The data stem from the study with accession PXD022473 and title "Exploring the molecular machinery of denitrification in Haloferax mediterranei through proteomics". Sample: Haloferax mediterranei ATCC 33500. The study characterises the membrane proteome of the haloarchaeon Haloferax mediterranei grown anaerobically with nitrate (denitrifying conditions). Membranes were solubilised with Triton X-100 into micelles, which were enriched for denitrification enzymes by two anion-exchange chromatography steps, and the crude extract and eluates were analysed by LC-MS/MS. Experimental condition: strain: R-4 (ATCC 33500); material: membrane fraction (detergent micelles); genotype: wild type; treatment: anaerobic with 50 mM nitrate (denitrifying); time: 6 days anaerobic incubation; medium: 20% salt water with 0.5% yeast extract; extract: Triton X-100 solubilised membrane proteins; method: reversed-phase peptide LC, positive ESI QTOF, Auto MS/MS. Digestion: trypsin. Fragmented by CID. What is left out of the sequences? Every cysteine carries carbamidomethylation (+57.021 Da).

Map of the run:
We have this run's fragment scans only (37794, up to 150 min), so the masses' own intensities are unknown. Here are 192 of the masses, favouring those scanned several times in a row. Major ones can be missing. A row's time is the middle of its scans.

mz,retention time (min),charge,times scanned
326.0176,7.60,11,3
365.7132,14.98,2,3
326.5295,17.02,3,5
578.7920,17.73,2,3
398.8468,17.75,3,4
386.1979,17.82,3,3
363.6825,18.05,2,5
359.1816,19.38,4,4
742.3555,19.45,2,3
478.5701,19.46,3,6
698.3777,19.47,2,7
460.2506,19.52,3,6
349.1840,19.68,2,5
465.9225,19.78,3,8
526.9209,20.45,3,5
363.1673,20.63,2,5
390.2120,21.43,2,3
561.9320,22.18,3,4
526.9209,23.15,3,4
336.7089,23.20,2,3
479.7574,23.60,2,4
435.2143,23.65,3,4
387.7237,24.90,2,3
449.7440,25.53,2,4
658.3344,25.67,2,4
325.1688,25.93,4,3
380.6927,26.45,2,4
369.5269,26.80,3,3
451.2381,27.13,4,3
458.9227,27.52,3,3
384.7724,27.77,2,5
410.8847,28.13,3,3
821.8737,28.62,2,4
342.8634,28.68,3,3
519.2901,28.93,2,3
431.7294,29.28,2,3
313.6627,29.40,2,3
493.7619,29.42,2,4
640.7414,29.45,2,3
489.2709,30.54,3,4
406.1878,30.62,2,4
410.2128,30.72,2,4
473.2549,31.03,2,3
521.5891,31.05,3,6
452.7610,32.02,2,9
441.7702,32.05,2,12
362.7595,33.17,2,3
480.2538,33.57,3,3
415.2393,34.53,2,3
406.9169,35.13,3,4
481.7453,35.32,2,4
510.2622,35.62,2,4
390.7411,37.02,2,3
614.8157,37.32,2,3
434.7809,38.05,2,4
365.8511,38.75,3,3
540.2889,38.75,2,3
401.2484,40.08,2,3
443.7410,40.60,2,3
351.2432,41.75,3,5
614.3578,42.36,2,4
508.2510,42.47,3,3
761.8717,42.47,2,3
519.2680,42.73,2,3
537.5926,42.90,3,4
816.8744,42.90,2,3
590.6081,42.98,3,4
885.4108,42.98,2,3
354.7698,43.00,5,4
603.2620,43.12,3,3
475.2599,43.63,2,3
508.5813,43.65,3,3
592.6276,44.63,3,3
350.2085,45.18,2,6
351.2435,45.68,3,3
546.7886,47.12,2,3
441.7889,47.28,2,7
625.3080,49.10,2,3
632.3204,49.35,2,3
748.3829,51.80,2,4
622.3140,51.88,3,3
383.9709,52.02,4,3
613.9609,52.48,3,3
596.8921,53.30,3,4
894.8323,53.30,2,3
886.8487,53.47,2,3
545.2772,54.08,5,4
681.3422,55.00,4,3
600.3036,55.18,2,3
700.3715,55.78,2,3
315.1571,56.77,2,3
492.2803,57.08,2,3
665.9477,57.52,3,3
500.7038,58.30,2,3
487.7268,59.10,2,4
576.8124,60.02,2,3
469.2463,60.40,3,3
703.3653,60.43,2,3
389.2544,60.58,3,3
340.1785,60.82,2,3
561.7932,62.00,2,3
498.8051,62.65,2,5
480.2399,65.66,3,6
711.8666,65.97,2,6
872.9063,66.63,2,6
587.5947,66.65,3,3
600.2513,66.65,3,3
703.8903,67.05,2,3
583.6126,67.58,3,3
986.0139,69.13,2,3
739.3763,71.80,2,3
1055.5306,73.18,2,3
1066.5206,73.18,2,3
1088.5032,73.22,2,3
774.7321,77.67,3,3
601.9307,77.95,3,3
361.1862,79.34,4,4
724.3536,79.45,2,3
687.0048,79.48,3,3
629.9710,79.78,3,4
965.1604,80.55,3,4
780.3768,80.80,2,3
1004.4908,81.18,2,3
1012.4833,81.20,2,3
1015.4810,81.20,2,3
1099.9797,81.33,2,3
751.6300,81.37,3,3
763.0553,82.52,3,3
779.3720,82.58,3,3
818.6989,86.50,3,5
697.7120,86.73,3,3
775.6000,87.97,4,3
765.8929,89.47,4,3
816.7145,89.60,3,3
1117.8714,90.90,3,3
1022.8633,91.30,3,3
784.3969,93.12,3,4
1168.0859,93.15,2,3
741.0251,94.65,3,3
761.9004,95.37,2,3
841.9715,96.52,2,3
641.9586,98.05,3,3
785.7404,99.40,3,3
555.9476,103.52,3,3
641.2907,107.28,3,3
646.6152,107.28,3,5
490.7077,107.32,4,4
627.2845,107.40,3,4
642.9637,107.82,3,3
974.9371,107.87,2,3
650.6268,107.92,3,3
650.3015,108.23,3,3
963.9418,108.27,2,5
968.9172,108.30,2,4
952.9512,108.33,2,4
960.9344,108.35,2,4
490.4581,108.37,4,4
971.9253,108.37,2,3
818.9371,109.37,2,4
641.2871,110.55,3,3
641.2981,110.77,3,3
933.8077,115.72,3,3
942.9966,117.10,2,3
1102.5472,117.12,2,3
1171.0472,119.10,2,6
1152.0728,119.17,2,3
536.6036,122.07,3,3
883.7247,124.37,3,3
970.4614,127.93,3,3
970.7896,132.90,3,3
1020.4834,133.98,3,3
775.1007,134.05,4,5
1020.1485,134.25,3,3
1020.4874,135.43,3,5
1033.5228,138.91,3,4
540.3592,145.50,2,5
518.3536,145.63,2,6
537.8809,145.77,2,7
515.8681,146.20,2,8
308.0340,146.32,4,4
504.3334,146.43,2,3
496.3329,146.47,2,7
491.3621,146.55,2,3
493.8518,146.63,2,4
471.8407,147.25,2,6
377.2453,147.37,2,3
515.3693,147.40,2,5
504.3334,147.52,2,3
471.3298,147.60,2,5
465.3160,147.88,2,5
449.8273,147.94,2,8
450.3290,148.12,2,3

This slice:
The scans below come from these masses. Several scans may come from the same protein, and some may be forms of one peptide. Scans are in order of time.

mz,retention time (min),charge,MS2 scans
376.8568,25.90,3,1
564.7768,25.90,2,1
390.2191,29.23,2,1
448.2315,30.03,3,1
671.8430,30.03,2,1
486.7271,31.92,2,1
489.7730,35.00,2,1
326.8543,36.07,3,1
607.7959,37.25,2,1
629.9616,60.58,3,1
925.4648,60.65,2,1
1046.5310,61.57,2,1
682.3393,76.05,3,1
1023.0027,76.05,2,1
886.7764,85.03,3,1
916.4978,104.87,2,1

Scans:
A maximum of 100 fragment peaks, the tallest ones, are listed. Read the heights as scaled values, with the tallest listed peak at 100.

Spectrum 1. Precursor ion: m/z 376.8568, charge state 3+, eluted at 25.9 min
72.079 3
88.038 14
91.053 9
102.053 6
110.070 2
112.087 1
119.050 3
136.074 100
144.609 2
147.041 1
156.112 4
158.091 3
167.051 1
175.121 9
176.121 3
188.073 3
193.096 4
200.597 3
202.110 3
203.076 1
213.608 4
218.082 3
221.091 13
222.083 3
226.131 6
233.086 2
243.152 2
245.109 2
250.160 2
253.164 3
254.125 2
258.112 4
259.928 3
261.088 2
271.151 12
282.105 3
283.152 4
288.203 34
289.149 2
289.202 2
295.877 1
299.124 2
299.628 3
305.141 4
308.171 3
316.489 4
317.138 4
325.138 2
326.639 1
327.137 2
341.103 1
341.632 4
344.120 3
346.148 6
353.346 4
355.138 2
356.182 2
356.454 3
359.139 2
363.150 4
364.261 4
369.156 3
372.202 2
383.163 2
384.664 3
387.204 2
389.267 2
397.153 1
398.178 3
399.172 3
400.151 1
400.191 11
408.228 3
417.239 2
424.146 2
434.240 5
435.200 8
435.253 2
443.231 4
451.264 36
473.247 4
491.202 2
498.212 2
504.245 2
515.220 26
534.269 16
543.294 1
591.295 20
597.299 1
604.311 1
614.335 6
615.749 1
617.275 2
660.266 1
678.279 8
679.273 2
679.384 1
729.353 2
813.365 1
Peaks accounted for: 175.121 = y_1+, 288.203 = y_2+, 451.264 = y_3+, 614.335 = y_4+, 729.353 = y_5+, 271.151 = b_2+, 400.191 = b_3+, 200.597 = b_3++, 515.220 = b_4+, 258.112 = b_4++, 678.279 = b_5+, 158.091 = y_1-NH3+, 434.240 = y_3-NH3+, 597.299 = y_4-NH3+, 356.182 = y_5-H2O++, 254.125 = b_2-NH3+, 383.163 = b_3-NH3+, 660.266 = b_5-H2O+, 243.152 = a_2+, 372.202 = a_3+, 88.038 = imm. D, 102.053 = imm. E, 112.087 = imm. R-NH3, 136.074 = imm. Y
Best hit: RNEDYYLR (0.90)
From: Dipeptide/oligopeptide/nickel ABC transporter periplasmic substrate-binding protein (C439_05115, M0J317)

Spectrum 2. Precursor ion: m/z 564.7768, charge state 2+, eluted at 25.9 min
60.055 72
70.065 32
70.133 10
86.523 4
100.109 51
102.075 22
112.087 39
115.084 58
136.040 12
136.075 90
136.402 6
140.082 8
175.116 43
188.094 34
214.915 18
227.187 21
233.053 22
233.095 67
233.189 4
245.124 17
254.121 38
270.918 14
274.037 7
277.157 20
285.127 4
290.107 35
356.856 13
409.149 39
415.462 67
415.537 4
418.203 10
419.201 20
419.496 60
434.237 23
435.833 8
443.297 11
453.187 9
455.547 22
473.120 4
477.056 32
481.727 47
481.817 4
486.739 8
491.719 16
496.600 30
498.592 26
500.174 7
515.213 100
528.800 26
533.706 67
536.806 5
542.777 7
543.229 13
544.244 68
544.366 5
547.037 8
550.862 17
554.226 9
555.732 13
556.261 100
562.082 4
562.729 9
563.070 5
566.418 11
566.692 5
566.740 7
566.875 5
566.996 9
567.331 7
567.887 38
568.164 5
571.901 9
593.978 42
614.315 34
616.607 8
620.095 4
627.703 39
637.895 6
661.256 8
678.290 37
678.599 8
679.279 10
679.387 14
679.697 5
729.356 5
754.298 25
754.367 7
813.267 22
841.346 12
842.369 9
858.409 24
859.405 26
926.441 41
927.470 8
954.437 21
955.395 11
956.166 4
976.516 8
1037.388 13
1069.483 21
The same neutral mass as scan 1, at another charge and at about the same time. The peaks in common include scan 1's b_4+, b_5+, y_1+ and y_5+.
Peaks accounted for: 175.116 = y_1+, 729.356 = y_5+, 858.409 = y_6+, 515.213 = b_4+, 678.290 = b_5+, 841.346 = b_6+, 954.437 = b_7+, 434.237 = y_3-NH3+, 254.121 = b_2-NH3+, 661.256 = b_5-NH3+, 926.441 = a_7+, 556.261 = precursor-NH3++, 112.087 = imm. R-NH3, 136.075 = imm. Y
Best hit: RNEDYYLR (0.98)
From: Dipeptide/oligopeptide/nickel ABC transporter periplasmic substrate-binding protein (C439_05115, M0J317)

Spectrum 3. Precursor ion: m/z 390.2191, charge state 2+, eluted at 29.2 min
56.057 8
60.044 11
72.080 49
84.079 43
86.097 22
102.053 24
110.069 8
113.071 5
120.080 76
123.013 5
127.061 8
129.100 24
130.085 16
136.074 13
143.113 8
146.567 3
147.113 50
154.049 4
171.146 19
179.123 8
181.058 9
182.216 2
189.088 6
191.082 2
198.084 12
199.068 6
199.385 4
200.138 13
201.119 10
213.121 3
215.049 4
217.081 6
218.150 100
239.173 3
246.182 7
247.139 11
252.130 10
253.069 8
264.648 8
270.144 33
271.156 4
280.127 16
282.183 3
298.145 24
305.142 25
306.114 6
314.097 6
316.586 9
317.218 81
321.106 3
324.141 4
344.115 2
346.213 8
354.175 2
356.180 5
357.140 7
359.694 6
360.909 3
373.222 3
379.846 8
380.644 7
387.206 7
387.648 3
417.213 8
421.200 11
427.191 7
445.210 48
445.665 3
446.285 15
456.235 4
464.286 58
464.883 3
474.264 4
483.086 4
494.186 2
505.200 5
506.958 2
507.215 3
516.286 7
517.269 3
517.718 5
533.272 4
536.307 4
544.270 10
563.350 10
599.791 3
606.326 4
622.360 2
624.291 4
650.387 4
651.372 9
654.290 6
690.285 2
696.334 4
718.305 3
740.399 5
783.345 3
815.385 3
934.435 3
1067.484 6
Peaks accounted for: 147.113 = y_1+, 218.150 = y_2+, 317.218 = y_3+, 464.286 = y_4+, 563.350 = y_5+, 282.183 = y_5++, 650.387 = y_6+, 217.081 = b_2+, 130.085 = y_1-NH3+, 200.138 = y_2-H2O+, 445.210 = b_4-H2O+, 102.053 = a_1+, 189.088 = a_2+, 346.213 = internal VFV, 60.044 = imm. S, 72.080 = imm. V, 120.080 = imm. F
Best hit: ESVFVAK (0.99)
From: Dipeptide/oligopeptide/nickel ABC transporter periplasmic substrate-binding protein (C439_05115, M0J317)

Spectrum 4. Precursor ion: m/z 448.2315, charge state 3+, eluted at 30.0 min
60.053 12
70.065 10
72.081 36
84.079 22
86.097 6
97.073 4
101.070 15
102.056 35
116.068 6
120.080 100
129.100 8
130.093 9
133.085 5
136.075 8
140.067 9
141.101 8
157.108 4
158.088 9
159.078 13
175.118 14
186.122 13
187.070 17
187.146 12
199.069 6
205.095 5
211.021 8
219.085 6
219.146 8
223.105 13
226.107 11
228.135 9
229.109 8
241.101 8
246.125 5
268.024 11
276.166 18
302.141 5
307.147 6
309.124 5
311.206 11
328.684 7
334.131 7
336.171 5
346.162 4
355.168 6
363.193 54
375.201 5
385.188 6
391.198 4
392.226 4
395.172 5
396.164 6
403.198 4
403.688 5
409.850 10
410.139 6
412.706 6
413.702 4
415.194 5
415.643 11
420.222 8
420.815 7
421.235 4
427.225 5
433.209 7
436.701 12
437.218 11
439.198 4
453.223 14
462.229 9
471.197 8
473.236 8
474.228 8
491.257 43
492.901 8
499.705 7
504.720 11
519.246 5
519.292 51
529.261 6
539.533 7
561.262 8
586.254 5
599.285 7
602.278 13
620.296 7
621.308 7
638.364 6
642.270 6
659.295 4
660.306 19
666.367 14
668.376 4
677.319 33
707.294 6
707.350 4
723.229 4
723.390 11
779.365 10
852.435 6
Peaks accounted for: 175.118 = y_1+, 276.166 = y_2+, 363.193 = y_3+, 491.257 = y_4+, 620.296 = y_5+, 677.319 = y_6+, 412.706 = y_7++, 462.229 = y_8++, 420.222 = b_3+, 519.292 = b_4+, 666.367 = b_5+, 723.390 = b_6+, 852.435 = b_7+, 157.108 = y_1-H2O+, 474.228 = y_4-NH3+, 602.278 = y_5-H2O+, 302.141 = y_5-NH3++, 660.306 = y_6-NH3+, 403.688 = y_7-H2O++, 453.223 = y_8-H2O++, 599.285 = y_10-NH3++, 403.198 = b_3-NH3+, 392.226 = a_3+, 638.364 = a_5+, 159.078 = internal GE-CO, 187.070 = internal GE, 205.095 = internal FG, 228.135 = internal QV, 375.201 = internal QVF, 391.198 = internal YQV, 433.209 = internal VFGE, 72.081 = imm. V, 84.079 = imm. K-NH3, 101.070 = imm. Q, 102.056 = imm. E, 120.080 = imm. F, 136.075 = imm. Y
Best hit: KYQVFGEQSTR (0.99)
From: Dipeptide/oligopeptide/nickel ABC transporter periplasmic substrate-binding protein (C439_05115, M0J317)

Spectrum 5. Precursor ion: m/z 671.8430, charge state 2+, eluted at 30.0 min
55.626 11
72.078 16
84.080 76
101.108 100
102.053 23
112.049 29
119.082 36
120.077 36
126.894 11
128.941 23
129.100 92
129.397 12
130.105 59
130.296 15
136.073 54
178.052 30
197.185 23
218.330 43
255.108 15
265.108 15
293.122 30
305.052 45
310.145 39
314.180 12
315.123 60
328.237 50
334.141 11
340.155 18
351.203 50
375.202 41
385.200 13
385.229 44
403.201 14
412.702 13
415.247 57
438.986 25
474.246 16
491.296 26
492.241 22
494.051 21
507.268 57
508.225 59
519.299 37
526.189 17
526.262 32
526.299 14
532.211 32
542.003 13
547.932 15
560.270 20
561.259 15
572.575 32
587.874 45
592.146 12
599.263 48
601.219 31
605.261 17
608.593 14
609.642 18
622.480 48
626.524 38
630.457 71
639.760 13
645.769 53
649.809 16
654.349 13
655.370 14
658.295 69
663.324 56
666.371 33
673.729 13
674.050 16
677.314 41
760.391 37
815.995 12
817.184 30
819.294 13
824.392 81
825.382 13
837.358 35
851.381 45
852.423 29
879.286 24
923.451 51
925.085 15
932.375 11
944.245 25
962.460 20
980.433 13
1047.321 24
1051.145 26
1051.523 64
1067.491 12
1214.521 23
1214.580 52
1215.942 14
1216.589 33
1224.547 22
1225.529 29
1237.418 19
Same neutral mass as scan 4, in a different charge state and at about the same time. Shared peaks include that scan's b_4+, b_5+, b_7+, y_6+ and y_7++.
Peaks accounted for: 677.314 = y_6+, 824.392 = y_7+, 412.702 = y_7++, 923.451 = y_8+, 1051.523 = y_9+, 526.262 = y_9++, 1214.580 = y_10+, 519.299 = b_4+, 666.371 = b_5+, 852.423 = b_7+, 403.201 = b_3-NH3+, 962.460 = b_8-H2O+, 101.108 = a_1+, 491.296 = a_4+, 663.324 = precursor-NH3++, 334.141 = internal FGE, 375.202 = internal QVF, 72.078 = imm. V, 84.080 = imm. K-NH3, 136.073 = imm. Y
Best hit: KYQVFGEQSTR (0.99)
From: Dipeptide/oligopeptide/nickel ABC transporter periplasmic substrate-binding protein (C439_05115, M0J317)

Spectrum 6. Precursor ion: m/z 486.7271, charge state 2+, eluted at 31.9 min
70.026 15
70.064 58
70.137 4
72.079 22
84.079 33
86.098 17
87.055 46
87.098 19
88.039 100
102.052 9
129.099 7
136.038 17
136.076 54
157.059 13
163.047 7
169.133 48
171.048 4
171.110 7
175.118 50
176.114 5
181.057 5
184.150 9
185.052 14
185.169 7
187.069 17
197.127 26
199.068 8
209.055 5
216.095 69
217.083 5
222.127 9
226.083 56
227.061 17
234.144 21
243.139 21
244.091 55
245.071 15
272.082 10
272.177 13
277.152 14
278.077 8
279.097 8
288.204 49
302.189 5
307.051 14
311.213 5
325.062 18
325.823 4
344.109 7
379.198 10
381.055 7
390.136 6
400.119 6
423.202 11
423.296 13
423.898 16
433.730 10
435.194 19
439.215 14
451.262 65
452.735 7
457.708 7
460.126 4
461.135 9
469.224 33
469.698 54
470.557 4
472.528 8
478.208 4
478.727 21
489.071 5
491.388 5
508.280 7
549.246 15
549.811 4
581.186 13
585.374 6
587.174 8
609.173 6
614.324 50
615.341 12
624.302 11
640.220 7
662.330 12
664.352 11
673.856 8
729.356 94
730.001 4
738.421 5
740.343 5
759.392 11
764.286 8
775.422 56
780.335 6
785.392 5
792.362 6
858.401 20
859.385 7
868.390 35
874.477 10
Compared with scan 2, this peptide measures about 156.10 Da lighter. Recurring here: scan 2's y_1+, y_5+ and y_6+.
Peaks accounted for: 175.118 = y_1+, 288.204 = y_2+, 451.262 = y_3+, 614.324 = y_4+, 729.356 = y_5+, 858.401 = y_6+, 244.091 = b_2+, 226.083 = b_2-H2O+, 227.061 = b_2-NH3+, 87.055 = a_1+, 216.095 = a_2+, 478.208 = precursor-NH3++, 86.098 = imm. L/I, 88.039 = imm. D, 136.076 = imm. Y
Best hit: NEDYYLR (0.99)
From: Dipeptide/oligopeptide/nickel ABC transporter periplasmic substrate-binding protein (C439_05115, M0J317)

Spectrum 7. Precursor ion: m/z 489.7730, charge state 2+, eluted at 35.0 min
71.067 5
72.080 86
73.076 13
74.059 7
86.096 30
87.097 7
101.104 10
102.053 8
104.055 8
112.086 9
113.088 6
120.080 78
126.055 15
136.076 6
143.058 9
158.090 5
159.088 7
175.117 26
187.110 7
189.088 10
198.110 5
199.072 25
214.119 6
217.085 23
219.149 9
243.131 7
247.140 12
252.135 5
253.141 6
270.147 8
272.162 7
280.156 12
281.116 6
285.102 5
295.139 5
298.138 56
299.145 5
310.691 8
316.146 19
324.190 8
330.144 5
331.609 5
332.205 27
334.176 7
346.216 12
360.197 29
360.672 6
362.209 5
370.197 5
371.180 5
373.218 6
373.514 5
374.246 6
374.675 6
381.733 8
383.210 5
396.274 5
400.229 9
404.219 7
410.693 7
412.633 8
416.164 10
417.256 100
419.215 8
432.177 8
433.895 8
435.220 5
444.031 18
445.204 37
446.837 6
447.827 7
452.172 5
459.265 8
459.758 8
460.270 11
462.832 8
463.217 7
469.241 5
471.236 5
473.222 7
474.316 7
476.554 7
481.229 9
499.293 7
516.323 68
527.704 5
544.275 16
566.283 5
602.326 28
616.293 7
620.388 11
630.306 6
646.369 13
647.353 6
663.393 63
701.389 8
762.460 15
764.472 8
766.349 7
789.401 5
Against scan 3, this peptide measures about 199.11 Da heavier. Shared peaks include that scan's b_2+. Shifted by that mass: scan 3's y_1+ to 346.216 (y_2+ here), y_2+ to 417.256 (y_3+ here), y_3+ to 516.323 (y_4+ here), y_4+ to 663.393 (y_5+ here), y_5+ to 762.460 (y_6+ here).
Peaks accounted for: 175.117 = y_1+, 346.216 = y_2+, 417.256 = y_3+, 516.323 = y_4+, 663.393 = y_5+, 332.205 = y_5++, 762.460 = y_6+, 381.733 = y_6++, 217.085 = b_2+, 316.146 = b_3+, 463.217 = b_4+, 158.090 = y_1-NH3+, 400.229 = y_3-NH3+, 499.293 = y_4-NH3+, 646.369 = y_5-NH3+, 373.218 = y_6-NH3++, 199.072 = b_2-H2O+, 298.138 = b_3-H2O+, 445.204 = b_4-H2O+, 544.275 = b_5-H2O+, 102.053 = a_1+, 189.088 = a_2+, 435.220 = a_4+, 334.176 = internal SVF, 72.080 = imm. V, 112.086 = imm. R-NH3, 120.080 = imm. F
Best hit: ESVFVAK(+43.01)R (0.90)
From: Dipeptide/oligopeptide/nickel ABC transporter periplasmic substrate-binding protein (C439_05115, M0J317)

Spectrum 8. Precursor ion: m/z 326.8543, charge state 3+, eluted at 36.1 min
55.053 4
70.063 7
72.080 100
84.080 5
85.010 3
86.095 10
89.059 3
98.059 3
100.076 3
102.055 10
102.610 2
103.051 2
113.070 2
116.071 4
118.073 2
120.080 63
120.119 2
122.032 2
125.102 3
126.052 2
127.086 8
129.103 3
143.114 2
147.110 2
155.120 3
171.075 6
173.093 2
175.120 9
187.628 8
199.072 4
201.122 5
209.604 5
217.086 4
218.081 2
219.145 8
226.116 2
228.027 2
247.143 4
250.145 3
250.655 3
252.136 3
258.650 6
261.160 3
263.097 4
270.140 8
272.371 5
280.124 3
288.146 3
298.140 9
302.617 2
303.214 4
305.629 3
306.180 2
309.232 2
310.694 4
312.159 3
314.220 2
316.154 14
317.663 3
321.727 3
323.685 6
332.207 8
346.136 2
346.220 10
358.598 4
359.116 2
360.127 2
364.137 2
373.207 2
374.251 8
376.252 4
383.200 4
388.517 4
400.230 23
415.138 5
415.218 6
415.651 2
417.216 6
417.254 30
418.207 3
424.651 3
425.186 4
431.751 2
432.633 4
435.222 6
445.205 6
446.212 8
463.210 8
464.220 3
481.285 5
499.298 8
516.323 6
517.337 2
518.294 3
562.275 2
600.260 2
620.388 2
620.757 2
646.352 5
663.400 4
The same neutral mass as scan 7, at another charge. Recurring here: scan 7's b_3+, b_4+, y_1+, y_2+, y_3+, y_4+, y_5+ and y_5++.
Peaks accounted for: 175.120 = y_1+, 346.220 = y_2+, 417.254 = y_3+, 516.323 = y_4+, 663.400 = y_5+, 332.207 = y_5++, 217.086 = b_2+, 316.154 = b_3+, 463.210 = b_4+, 400.230 = y_3-NH3+, 499.298 = y_4-NH3+, 323.685 = y_5-NH3++, 199.072 = b_2-H2O+, 298.140 = b_3-H2O+, 445.205 = b_4-H2O+, 102.055 = a_1+, 435.222 = a_4+, 72.080 = imm. V, 120.080 = imm. F
Best hit: ESVFVAK(+43.01)R (0.90)
From: Dipeptide/oligopeptide/nickel ABC transporter periplasmic substrate-binding protein (C439_05115, M0J317)

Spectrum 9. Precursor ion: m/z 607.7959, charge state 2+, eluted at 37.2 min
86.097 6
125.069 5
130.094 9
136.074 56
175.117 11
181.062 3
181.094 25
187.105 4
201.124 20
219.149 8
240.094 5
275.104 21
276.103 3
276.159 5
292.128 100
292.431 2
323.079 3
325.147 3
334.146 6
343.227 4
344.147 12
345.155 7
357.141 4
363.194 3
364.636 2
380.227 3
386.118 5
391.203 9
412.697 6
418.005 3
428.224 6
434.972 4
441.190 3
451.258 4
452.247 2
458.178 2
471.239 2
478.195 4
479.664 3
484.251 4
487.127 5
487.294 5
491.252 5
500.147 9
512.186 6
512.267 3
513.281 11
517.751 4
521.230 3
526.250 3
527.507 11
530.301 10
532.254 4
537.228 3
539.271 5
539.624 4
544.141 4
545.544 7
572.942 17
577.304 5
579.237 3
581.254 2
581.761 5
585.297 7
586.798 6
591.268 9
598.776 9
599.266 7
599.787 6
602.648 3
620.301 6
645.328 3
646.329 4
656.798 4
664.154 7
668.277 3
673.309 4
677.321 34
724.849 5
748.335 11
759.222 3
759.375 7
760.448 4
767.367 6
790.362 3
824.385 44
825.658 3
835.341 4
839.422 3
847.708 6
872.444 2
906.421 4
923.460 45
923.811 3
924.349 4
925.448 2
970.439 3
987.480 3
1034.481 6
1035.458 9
Against scan 5, the neutral mass is about 128.09 Da lighter. Shared peaks include that scan's y_6+, y_7+, y_7++ and y_8+. Moved by the same mass: that scan's b_4+ to 391.203 (b_3+ here).
Peaks accounted for: 175.117 = y_1+, 363.194 = y_3+, 491.252 = y_4+, 620.301 = y_5+, 677.321 = y_6+, 824.385 = y_7+, 412.697 = y_7++, 923.460 = y_8+, 292.128 = b_2+, 391.203 = b_3+, 906.421 = y_8-NH3+, 1034.481 = y_9-NH3+, 517.751 = y_9-NH3++, 275.104 = b_2-NH3+, 521.230 = b_4-NH3+, 136.074 = imm. Y
Best hit: YQVFGEQSTR (0.99)
From: Dipeptide/oligopeptide/nickel ABC transporter periplasmic substrate-binding protein (C439_05115, M0J317)

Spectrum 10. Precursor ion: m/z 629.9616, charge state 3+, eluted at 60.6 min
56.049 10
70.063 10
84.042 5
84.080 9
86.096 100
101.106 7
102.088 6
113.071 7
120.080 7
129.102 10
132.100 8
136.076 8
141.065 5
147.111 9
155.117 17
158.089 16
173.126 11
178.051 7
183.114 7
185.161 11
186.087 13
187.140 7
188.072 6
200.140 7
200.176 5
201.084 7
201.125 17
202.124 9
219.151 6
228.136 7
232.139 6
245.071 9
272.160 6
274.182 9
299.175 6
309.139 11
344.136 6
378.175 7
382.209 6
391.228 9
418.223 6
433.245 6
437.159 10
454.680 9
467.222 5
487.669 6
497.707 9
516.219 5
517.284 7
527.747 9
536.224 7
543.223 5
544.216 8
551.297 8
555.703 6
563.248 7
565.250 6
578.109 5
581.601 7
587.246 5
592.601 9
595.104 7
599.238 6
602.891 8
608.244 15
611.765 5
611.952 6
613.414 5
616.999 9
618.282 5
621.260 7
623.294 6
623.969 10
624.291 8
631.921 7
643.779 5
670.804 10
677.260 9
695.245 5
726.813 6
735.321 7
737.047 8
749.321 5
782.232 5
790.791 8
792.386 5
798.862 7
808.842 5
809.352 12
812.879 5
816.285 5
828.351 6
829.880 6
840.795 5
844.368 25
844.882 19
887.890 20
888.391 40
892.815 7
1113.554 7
Peaks accounted for: 147.111 = y_1+, 418.223 = y_4+, 670.804 = y_13++, 735.321 = y_14++, 808.842 = y_15++, 844.368 = y_16++, 563.248 = y_16+++, 887.890 = y_17++, 201.125 = b_2+, 272.160 = b_3+, 129.102 = y_1-H2O+, 611.765 = y_12-NH3++, 726.813 = y_14-NH3++, 183.114 = b_2-H2O+, 173.126 = a_2+, 624.291 = precursor-NH3+++, 70.063 = imm. P, 84.080 = imm. K-NH3, 86.096 = imm. L/I, 101.106 = imm. K, 120.080 = imm. F, 888.391 = y_17++ iso1
Best hit: LSAFETGEVDQVGVPSSK + a calcium ion in place of two protons (+37.947 Da) (site open) (0.35); none of these (0.65)
From: Dipeptide/oligopeptide/nickel ABC transporter periplasmic substrate-binding protein (C439_05115, M0J317), if the peptide is right

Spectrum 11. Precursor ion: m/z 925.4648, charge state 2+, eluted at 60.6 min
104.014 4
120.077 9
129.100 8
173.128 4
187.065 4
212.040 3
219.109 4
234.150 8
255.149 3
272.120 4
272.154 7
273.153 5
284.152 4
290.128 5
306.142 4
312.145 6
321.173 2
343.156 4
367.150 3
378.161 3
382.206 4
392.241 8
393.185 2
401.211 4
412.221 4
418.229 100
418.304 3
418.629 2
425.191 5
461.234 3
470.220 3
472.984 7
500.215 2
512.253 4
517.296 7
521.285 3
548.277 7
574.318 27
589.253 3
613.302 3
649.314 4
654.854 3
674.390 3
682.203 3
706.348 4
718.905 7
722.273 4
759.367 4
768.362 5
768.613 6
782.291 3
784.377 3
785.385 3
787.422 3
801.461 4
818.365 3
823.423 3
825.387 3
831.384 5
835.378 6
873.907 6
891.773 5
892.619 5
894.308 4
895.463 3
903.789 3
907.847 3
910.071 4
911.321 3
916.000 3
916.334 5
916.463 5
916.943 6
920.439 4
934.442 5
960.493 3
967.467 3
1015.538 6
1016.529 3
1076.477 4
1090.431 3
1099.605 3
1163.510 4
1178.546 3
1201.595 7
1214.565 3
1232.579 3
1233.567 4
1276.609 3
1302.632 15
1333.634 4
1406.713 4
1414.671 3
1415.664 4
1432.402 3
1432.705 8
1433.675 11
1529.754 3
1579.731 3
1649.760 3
Peaks accounted for: 321.173 = y_3+, 418.229 = y_4+, 517.296 = y_5+, 574.318 = y_6+, 801.461 = y_8+, 916.463 = y_9+, 1015.538 = y_10+, 1201.595 = y_12+, 1302.632 = y_13+, 548.277 = b_5+, 649.314 = b_6+, 706.348 = b_7+, 835.378 = b_8+, 934.442 = b_9+, 1276.609 = b_12+, 1333.634 = b_13+, 1432.705 = b_14+, 1529.754 = b_15+, 401.211 = b_4-H2O+, 1414.671 = b_14-H2O+, 1415.664 = b_14-NH3+, 173.128 = a_2+, 916.943 = precursor-NH3++, 306.142 = internal SAF
Best hit: LSAFETGEVDQVGVPSSK (0.99)
From: Dipeptide/oligopeptide/nickel ABC transporter periplasmic substrate-binding protein (C439_05115, M0J317)

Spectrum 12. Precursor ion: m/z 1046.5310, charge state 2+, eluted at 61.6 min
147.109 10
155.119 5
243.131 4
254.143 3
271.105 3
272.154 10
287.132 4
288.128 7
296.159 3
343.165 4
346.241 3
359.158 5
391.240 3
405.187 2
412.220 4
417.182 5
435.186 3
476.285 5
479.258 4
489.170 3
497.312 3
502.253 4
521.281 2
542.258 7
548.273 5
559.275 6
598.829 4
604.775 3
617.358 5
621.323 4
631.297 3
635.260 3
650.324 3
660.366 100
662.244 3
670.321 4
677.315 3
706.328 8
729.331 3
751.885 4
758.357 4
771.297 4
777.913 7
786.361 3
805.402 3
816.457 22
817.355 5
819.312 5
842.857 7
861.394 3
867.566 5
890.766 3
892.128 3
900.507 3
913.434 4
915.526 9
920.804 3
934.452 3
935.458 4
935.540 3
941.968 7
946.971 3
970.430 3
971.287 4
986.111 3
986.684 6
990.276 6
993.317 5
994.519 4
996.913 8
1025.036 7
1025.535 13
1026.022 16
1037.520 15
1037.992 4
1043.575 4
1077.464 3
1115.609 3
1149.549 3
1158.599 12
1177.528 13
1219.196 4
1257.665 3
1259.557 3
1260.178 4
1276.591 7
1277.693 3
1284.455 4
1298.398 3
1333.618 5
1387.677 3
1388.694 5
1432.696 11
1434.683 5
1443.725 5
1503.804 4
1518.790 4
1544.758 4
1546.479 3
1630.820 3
Relative to scan 11, this peptide measures about 242.13 Da heavier. Shared peaks include scan 11's b_5+, b_9+, b_12+, b_13+ and b_14+. Shifted by that mass: that scan's y_4+ to 660.366 (y_6+ here), y_6+ to 816.457 (y_8+ here), y_8+ to 1043.575 (y_10+ here), y_9+ to 1158.599 (y_11+ here), y_10+ to 1257.665 (y_12+ here).
Peaks accounted for: 147.109 = y_1+, 476.285 = y_4+, 660.366 = y_6+, 816.457 = y_8+, 915.526 = y_9+, 1043.575 = y_10+, 1158.599 = y_11+, 1257.665 = y_12+, 1443.725 = y_14+, 1544.758 = y_15+, 272.154 = b_3+, 548.273 = b_5+, 706.328 = b_7+, 934.452 = b_9+, 1177.528 = b_11+, 1276.591 = b_12+, 1333.618 = b_13+, 1432.696 = b_14+, 254.143 = b_3-H2O+, 631.297 = b_6-H2O+, 817.355 = b_8-H2O+, 1259.557 = b_12-NH3+, 1037.520 = precursor-H2O++, 1037.992 = precursor-NH3++, 435.186 = internal SAFE
Best hit: LSAFETGEVDQVGVPSSK(+43.01)AK (0.80); none of these (0.20)
From: Dipeptide/oligopeptide/nickel ABC transporter periplasmic substrate-binding protein (C439_05115, M0J317), if the peptide is right

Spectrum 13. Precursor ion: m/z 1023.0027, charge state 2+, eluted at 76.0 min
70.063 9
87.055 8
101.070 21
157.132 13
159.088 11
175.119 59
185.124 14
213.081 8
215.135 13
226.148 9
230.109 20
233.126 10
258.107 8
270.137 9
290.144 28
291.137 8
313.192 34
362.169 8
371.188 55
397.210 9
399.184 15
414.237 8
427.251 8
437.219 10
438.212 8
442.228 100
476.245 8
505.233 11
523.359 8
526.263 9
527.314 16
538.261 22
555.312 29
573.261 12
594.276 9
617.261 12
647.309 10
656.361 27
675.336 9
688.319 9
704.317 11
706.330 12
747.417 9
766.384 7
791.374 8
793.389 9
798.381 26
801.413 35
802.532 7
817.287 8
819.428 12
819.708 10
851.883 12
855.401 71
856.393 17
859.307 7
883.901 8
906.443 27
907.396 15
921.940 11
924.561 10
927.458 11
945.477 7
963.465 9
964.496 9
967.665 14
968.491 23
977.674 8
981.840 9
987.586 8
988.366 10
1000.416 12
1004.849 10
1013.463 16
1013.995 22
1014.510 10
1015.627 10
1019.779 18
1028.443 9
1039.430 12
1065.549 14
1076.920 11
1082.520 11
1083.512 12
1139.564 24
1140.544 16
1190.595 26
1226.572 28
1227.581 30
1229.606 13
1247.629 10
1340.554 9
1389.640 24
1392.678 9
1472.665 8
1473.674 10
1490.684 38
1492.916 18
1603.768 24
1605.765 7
Peaks accounted for: 175.119 = y_1+, 290.144 = y_2+, 437.219 = y_3+, 538.261 = y_4+, 798.381 = y_6+, 855.401 = y_7+, 968.491 = y_8+, 1082.520 = y_9+, 1139.564 = y_10+, 1226.572 = y_11+, 1389.640 = y_12+, 1490.684 = y_13+, 1603.768 = y_14+, 313.192 = b_3+, 442.228 = b_4+, 555.312 = b_5+, 656.361 = b_6+, 819.428 = b_7+, 906.443 = b_8+, 963.465 = b_9+, 1190.595 = b_11+, 1247.629 = b_12+, 1472.665 = y_13-H2O+, 1473.674 = y_13-NH3+, 793.389 = y_14-H2O++, 921.940 = y_16-H2O++, 801.413 = b_7-H2O+, 945.477 = b_9-H2O+, 1229.606 = b_12-H2O+, 157.132 = a_2+, 414.237 = a_4+, 527.314 = a_5+, 1013.995 = precursor-H2O++, 258.107 = internal QE, 362.169 = internal PYT, 70.063 = imm. P, 87.055 = imm. N, 101.070 = imm. Q, 1227.581 = y_11+ iso1
Best hit: AIQEITYSGNLGPYTFDR (0.99)
From: Dipeptide/oligopeptide/nickel ABC transporter periplasmic substrate-binding protein (C439_05115, M0J317)

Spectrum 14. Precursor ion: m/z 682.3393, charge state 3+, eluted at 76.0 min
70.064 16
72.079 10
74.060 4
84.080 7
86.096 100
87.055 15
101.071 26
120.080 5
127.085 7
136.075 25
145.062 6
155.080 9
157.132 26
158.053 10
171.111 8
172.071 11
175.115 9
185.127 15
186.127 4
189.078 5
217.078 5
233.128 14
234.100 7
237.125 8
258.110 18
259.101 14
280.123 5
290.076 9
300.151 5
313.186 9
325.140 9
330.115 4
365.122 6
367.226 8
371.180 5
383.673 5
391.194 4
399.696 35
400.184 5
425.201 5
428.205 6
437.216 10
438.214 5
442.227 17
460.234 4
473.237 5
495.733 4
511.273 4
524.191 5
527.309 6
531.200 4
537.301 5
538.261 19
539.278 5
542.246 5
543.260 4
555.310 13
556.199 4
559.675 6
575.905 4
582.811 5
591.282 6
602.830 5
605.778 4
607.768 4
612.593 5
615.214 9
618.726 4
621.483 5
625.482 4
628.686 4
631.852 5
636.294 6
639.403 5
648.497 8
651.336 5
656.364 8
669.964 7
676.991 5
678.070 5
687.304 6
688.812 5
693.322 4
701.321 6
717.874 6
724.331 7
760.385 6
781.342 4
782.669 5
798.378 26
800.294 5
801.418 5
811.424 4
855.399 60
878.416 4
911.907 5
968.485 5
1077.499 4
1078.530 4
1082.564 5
Same neutral mass as scan 13, at another charge and at about the same time. Recurring here: that scan's b_4+, b_5+, b_6+, y_3+, y_4+, y_6+, y_7+ and y_8+.
Peaks accounted for: 437.216 = y_3+, 538.261 = y_4+, 701.321 = y_5+, 798.378 = y_6+, 399.696 = y_6++, 855.399 = y_7+, 428.205 = y_7++, 968.485 = y_8+, 185.127 = b_2+, 313.186 = b_3+, 442.227 = b_4+, 555.310 = b_5+, 656.364 = b_6+, 781.342 = y_6-NH3+, 425.201 = b_4-NH3+, 537.301 = b_5-H2O+, 801.418 = b_7-H2O+, 157.132 = a_2+, 127.085 = internal GP-CO, 145.062 = internal SG, 155.080 = internal GP, 171.111 = internal LG, 172.071 = internal GN, 258.110 = internal QE, 259.101 = internal SGN, 70.064 = imm. P, 74.060 = imm. T, 86.096 = imm. L/I, 87.055 = imm. N, 101.071 = imm. Q, 120.080 = imm. F, 136.075 = imm. Y
Best hit: AIQEITYSGNLGPYTFDR (0.99)
From: Dipeptide/oligopeptide/nickel ABC transporter periplasmic substrate-binding protein (C439_05115, M0J317)

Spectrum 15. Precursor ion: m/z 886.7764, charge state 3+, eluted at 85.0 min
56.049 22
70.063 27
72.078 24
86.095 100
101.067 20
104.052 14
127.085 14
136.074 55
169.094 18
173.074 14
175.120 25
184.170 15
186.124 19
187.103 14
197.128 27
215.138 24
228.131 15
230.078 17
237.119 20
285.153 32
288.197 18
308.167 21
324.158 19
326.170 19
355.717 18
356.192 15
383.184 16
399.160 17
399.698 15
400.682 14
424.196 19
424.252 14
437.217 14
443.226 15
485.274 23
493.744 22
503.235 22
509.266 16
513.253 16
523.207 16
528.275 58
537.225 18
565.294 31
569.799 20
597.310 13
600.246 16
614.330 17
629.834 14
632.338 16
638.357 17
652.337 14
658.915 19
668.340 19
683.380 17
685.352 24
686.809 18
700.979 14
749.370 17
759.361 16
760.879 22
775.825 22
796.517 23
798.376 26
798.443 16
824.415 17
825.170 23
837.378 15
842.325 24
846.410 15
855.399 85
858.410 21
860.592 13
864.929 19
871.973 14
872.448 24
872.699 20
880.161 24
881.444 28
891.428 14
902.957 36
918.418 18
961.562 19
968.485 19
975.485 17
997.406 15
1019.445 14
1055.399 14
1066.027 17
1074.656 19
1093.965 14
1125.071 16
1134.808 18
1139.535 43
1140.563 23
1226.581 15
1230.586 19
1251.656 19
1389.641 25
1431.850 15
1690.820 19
Against scan 14, the neutral mass is about 613.31 Da heavier. Recurring here: that scan's y_3+, y_6+, y_6++, y_7+ and y_8+. Moved by the same mass: that scan's b_2+ to 798.443 (b_7+ here).
Peaks accounted for: 175.120 = y_1+, 437.217 = y_3+, 798.376 = y_6+, 399.698 = y_6++, 855.399 = y_7+, 968.485 = y_8+, 1139.535 = y_10+, 1226.581 = y_11+, 1389.641 = y_12+, 228.131 = b_2+, 356.192 = b_3+, 443.226 = b_4+, 614.330 = b_5+, 685.352 = b_6+, 798.443 = b_7+, 528.275 = b_9++, 1690.820 = b_15+, 837.378 = y_7-H2O+, 686.809 = y_12-NH3++, 858.410 = y_15-NH3++, 597.310 = b_5-NH3+, 668.340 = b_6-NH3+, 1251.656 = b_11-H2O+, 285.153 = internal GNL, 70.063 = imm. P, 86.095 = imm. L/I, 136.074 = imm. Y
Best hit: LNQSK(+43.01)AIQEITYSGNLGPYTFDR (0.90)
From: Dipeptide/oligopeptide/nickel ABC transporter periplasmic substrate-binding protein (C439_05115, M0J317)

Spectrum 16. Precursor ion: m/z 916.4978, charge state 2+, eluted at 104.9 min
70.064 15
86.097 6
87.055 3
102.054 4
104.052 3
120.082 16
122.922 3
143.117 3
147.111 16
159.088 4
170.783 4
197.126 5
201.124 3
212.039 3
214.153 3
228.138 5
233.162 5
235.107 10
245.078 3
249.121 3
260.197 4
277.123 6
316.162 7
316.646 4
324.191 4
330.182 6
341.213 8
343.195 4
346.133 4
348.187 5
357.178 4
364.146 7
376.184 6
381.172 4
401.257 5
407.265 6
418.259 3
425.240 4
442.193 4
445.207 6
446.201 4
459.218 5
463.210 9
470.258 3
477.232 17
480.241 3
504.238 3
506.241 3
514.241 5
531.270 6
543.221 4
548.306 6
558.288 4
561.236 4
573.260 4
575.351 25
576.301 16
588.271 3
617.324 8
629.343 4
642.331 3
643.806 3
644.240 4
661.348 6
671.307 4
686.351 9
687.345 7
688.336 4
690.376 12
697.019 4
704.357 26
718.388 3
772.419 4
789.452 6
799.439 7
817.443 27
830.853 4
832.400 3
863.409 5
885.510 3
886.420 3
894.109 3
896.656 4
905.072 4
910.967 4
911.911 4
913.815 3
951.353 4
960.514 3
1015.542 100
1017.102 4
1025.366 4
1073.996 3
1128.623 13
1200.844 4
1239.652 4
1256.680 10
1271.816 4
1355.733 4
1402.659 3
Peaks accounted for: 147.111 = y_1+, 260.197 = y_2+, 407.265 = y_3+, 575.351 = y_5+, 690.376 = y_6+, 789.452 = y_7+, 1015.542 = y_9+, 1128.623 = y_10+, 1256.680 = y_11+, 1355.733 = y_12+, 201.124 = b_2+, 348.187 = b_3+, 477.232 = b_4+, 576.301 = b_5+, 704.357 = b_6+, 817.443 = b_7+, 772.419 = y_7-NH3+, 1239.652 = y_11-NH3+, 330.182 = b_3-H2O+, 459.218 = b_4-H2O+, 558.288 = b_5-H2O+, 686.351 = b_6-H2O+, 687.345 = b_6-NH3+, 799.439 = b_7-H2O+, 548.306 = a_5+, 235.107 = internal SF, 316.162 = internal PAF, 357.178 = internal EVQ, 364.146 = internal SFE, 376.184 = internal FEV, 470.258 = internal EVQL, 70.064 = imm. P, 86.097 = imm. L/I, 102.054 = imm. E, 120.082 = imm. F
Best hit: LSFEVQLPEVDPAFIK (0.99)
From: Dipeptide/oligopeptide/nickel ABC transporter periplasmic substrate-binding protein (C439_05115, M0J317)

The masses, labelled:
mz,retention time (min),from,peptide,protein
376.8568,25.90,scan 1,RNEDYYLR,Dipeptide/oligopeptide/nickel ABC transporter periplasmic substrate-binding protein (M0J317)
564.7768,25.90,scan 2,RNEDYYLR,Dipeptide/oligopeptide/nickel ABC transporter periplasmic substrate-binding protein (M0J317)
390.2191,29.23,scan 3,ESVFVAK,Dipeptide/oligopeptide/nickel ABC transporter periplasmic substrate-binding protein (M0J317)
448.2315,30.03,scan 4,KYQVFGEQSTR,Dipeptide/oligopeptide/nickel ABC transporter periplasmic substrate-binding protein (M0J317)
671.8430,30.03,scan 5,KYQVFGEQSTR,Dipeptide/oligopeptide/nickel ABC transporter periplasmic substrate-binding protein (M0J317)
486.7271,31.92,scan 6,NEDYYLR,Dipeptide/oligopeptide/nickel ABC transporter periplasmic substrate-binding protein (M0J317)
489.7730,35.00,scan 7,ESVFVAK(+43.01)R,Dipeptide/oligopeptide/nickel ABC transporter periplasmic substrate-binding protein (M0J317)
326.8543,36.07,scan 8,ESVFVAK(+43.01)R,Dipeptide/oligopeptide/nickel ABC transporter periplasmic substrate-binding protein (M0J317)
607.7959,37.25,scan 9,YQVFGEQSTR,Dipeptide/oligopeptide/nickel ABC transporter periplasmic substrate-binding protein (M0J317)
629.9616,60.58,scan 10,"LSAFETGEVDQVGVPSSK and a calcium ion in place of two protons (+37.947 Da), position not fixed by the fragments (only a guess)","Dipeptide/oligopeptide/nickel ABC transporter periplasmic substrate-binding protein (M0J317), if the peptide is right"
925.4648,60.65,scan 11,LSAFETGEVDQVGVPSSK,Dipeptide/oligopeptide/nickel ABC transporter periplasmic substrate-binding protein (M0J317)
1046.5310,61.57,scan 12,LSAFETGEVDQVGVPSSK(+43.01)AK (uncertain),"Dipeptide/oligopeptide/nickel ABC transporter periplasmic substrate-binding protein (M0J317), if the peptide is right"
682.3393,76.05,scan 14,AIQEITYSGNLGPYTFDR,Dipeptide/oligopeptide/nickel ABC transporter periplasmic substrate-binding protein (M0J317)
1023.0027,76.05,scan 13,AIQEITYSGNLGPYTFDR,Dipeptide/oligopeptide/nickel ABC transporter periplasmic substrate-binding protein (M0J317)
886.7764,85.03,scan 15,LNQSK(+43.01)AIQEITYSGNLGPYTFDR,Dipeptide/oligopeptide/nickel ABC transporter periplasmic substrate-binding protein (M0J317)
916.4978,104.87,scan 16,LSFEVQLPEVDPAFIK,Dipeptide/oligopeptide/nickel ABC transporter periplasmic substrate-binding protein (M0J317)

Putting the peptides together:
- Scans 1, 2, 3, 4, 5, 6, 7, 8, 9, 11, 13, 14, 15 and 16: 10 peptides of Dipeptide/oligopeptide/nickel ABC transporter periplasmic substrate-binding protein (C439_05115, M0J317). These scans cover residues 368-383, 411-433, 437-451 and 466-494 of its 604 residues. Scans 10 and 12 may belong here too.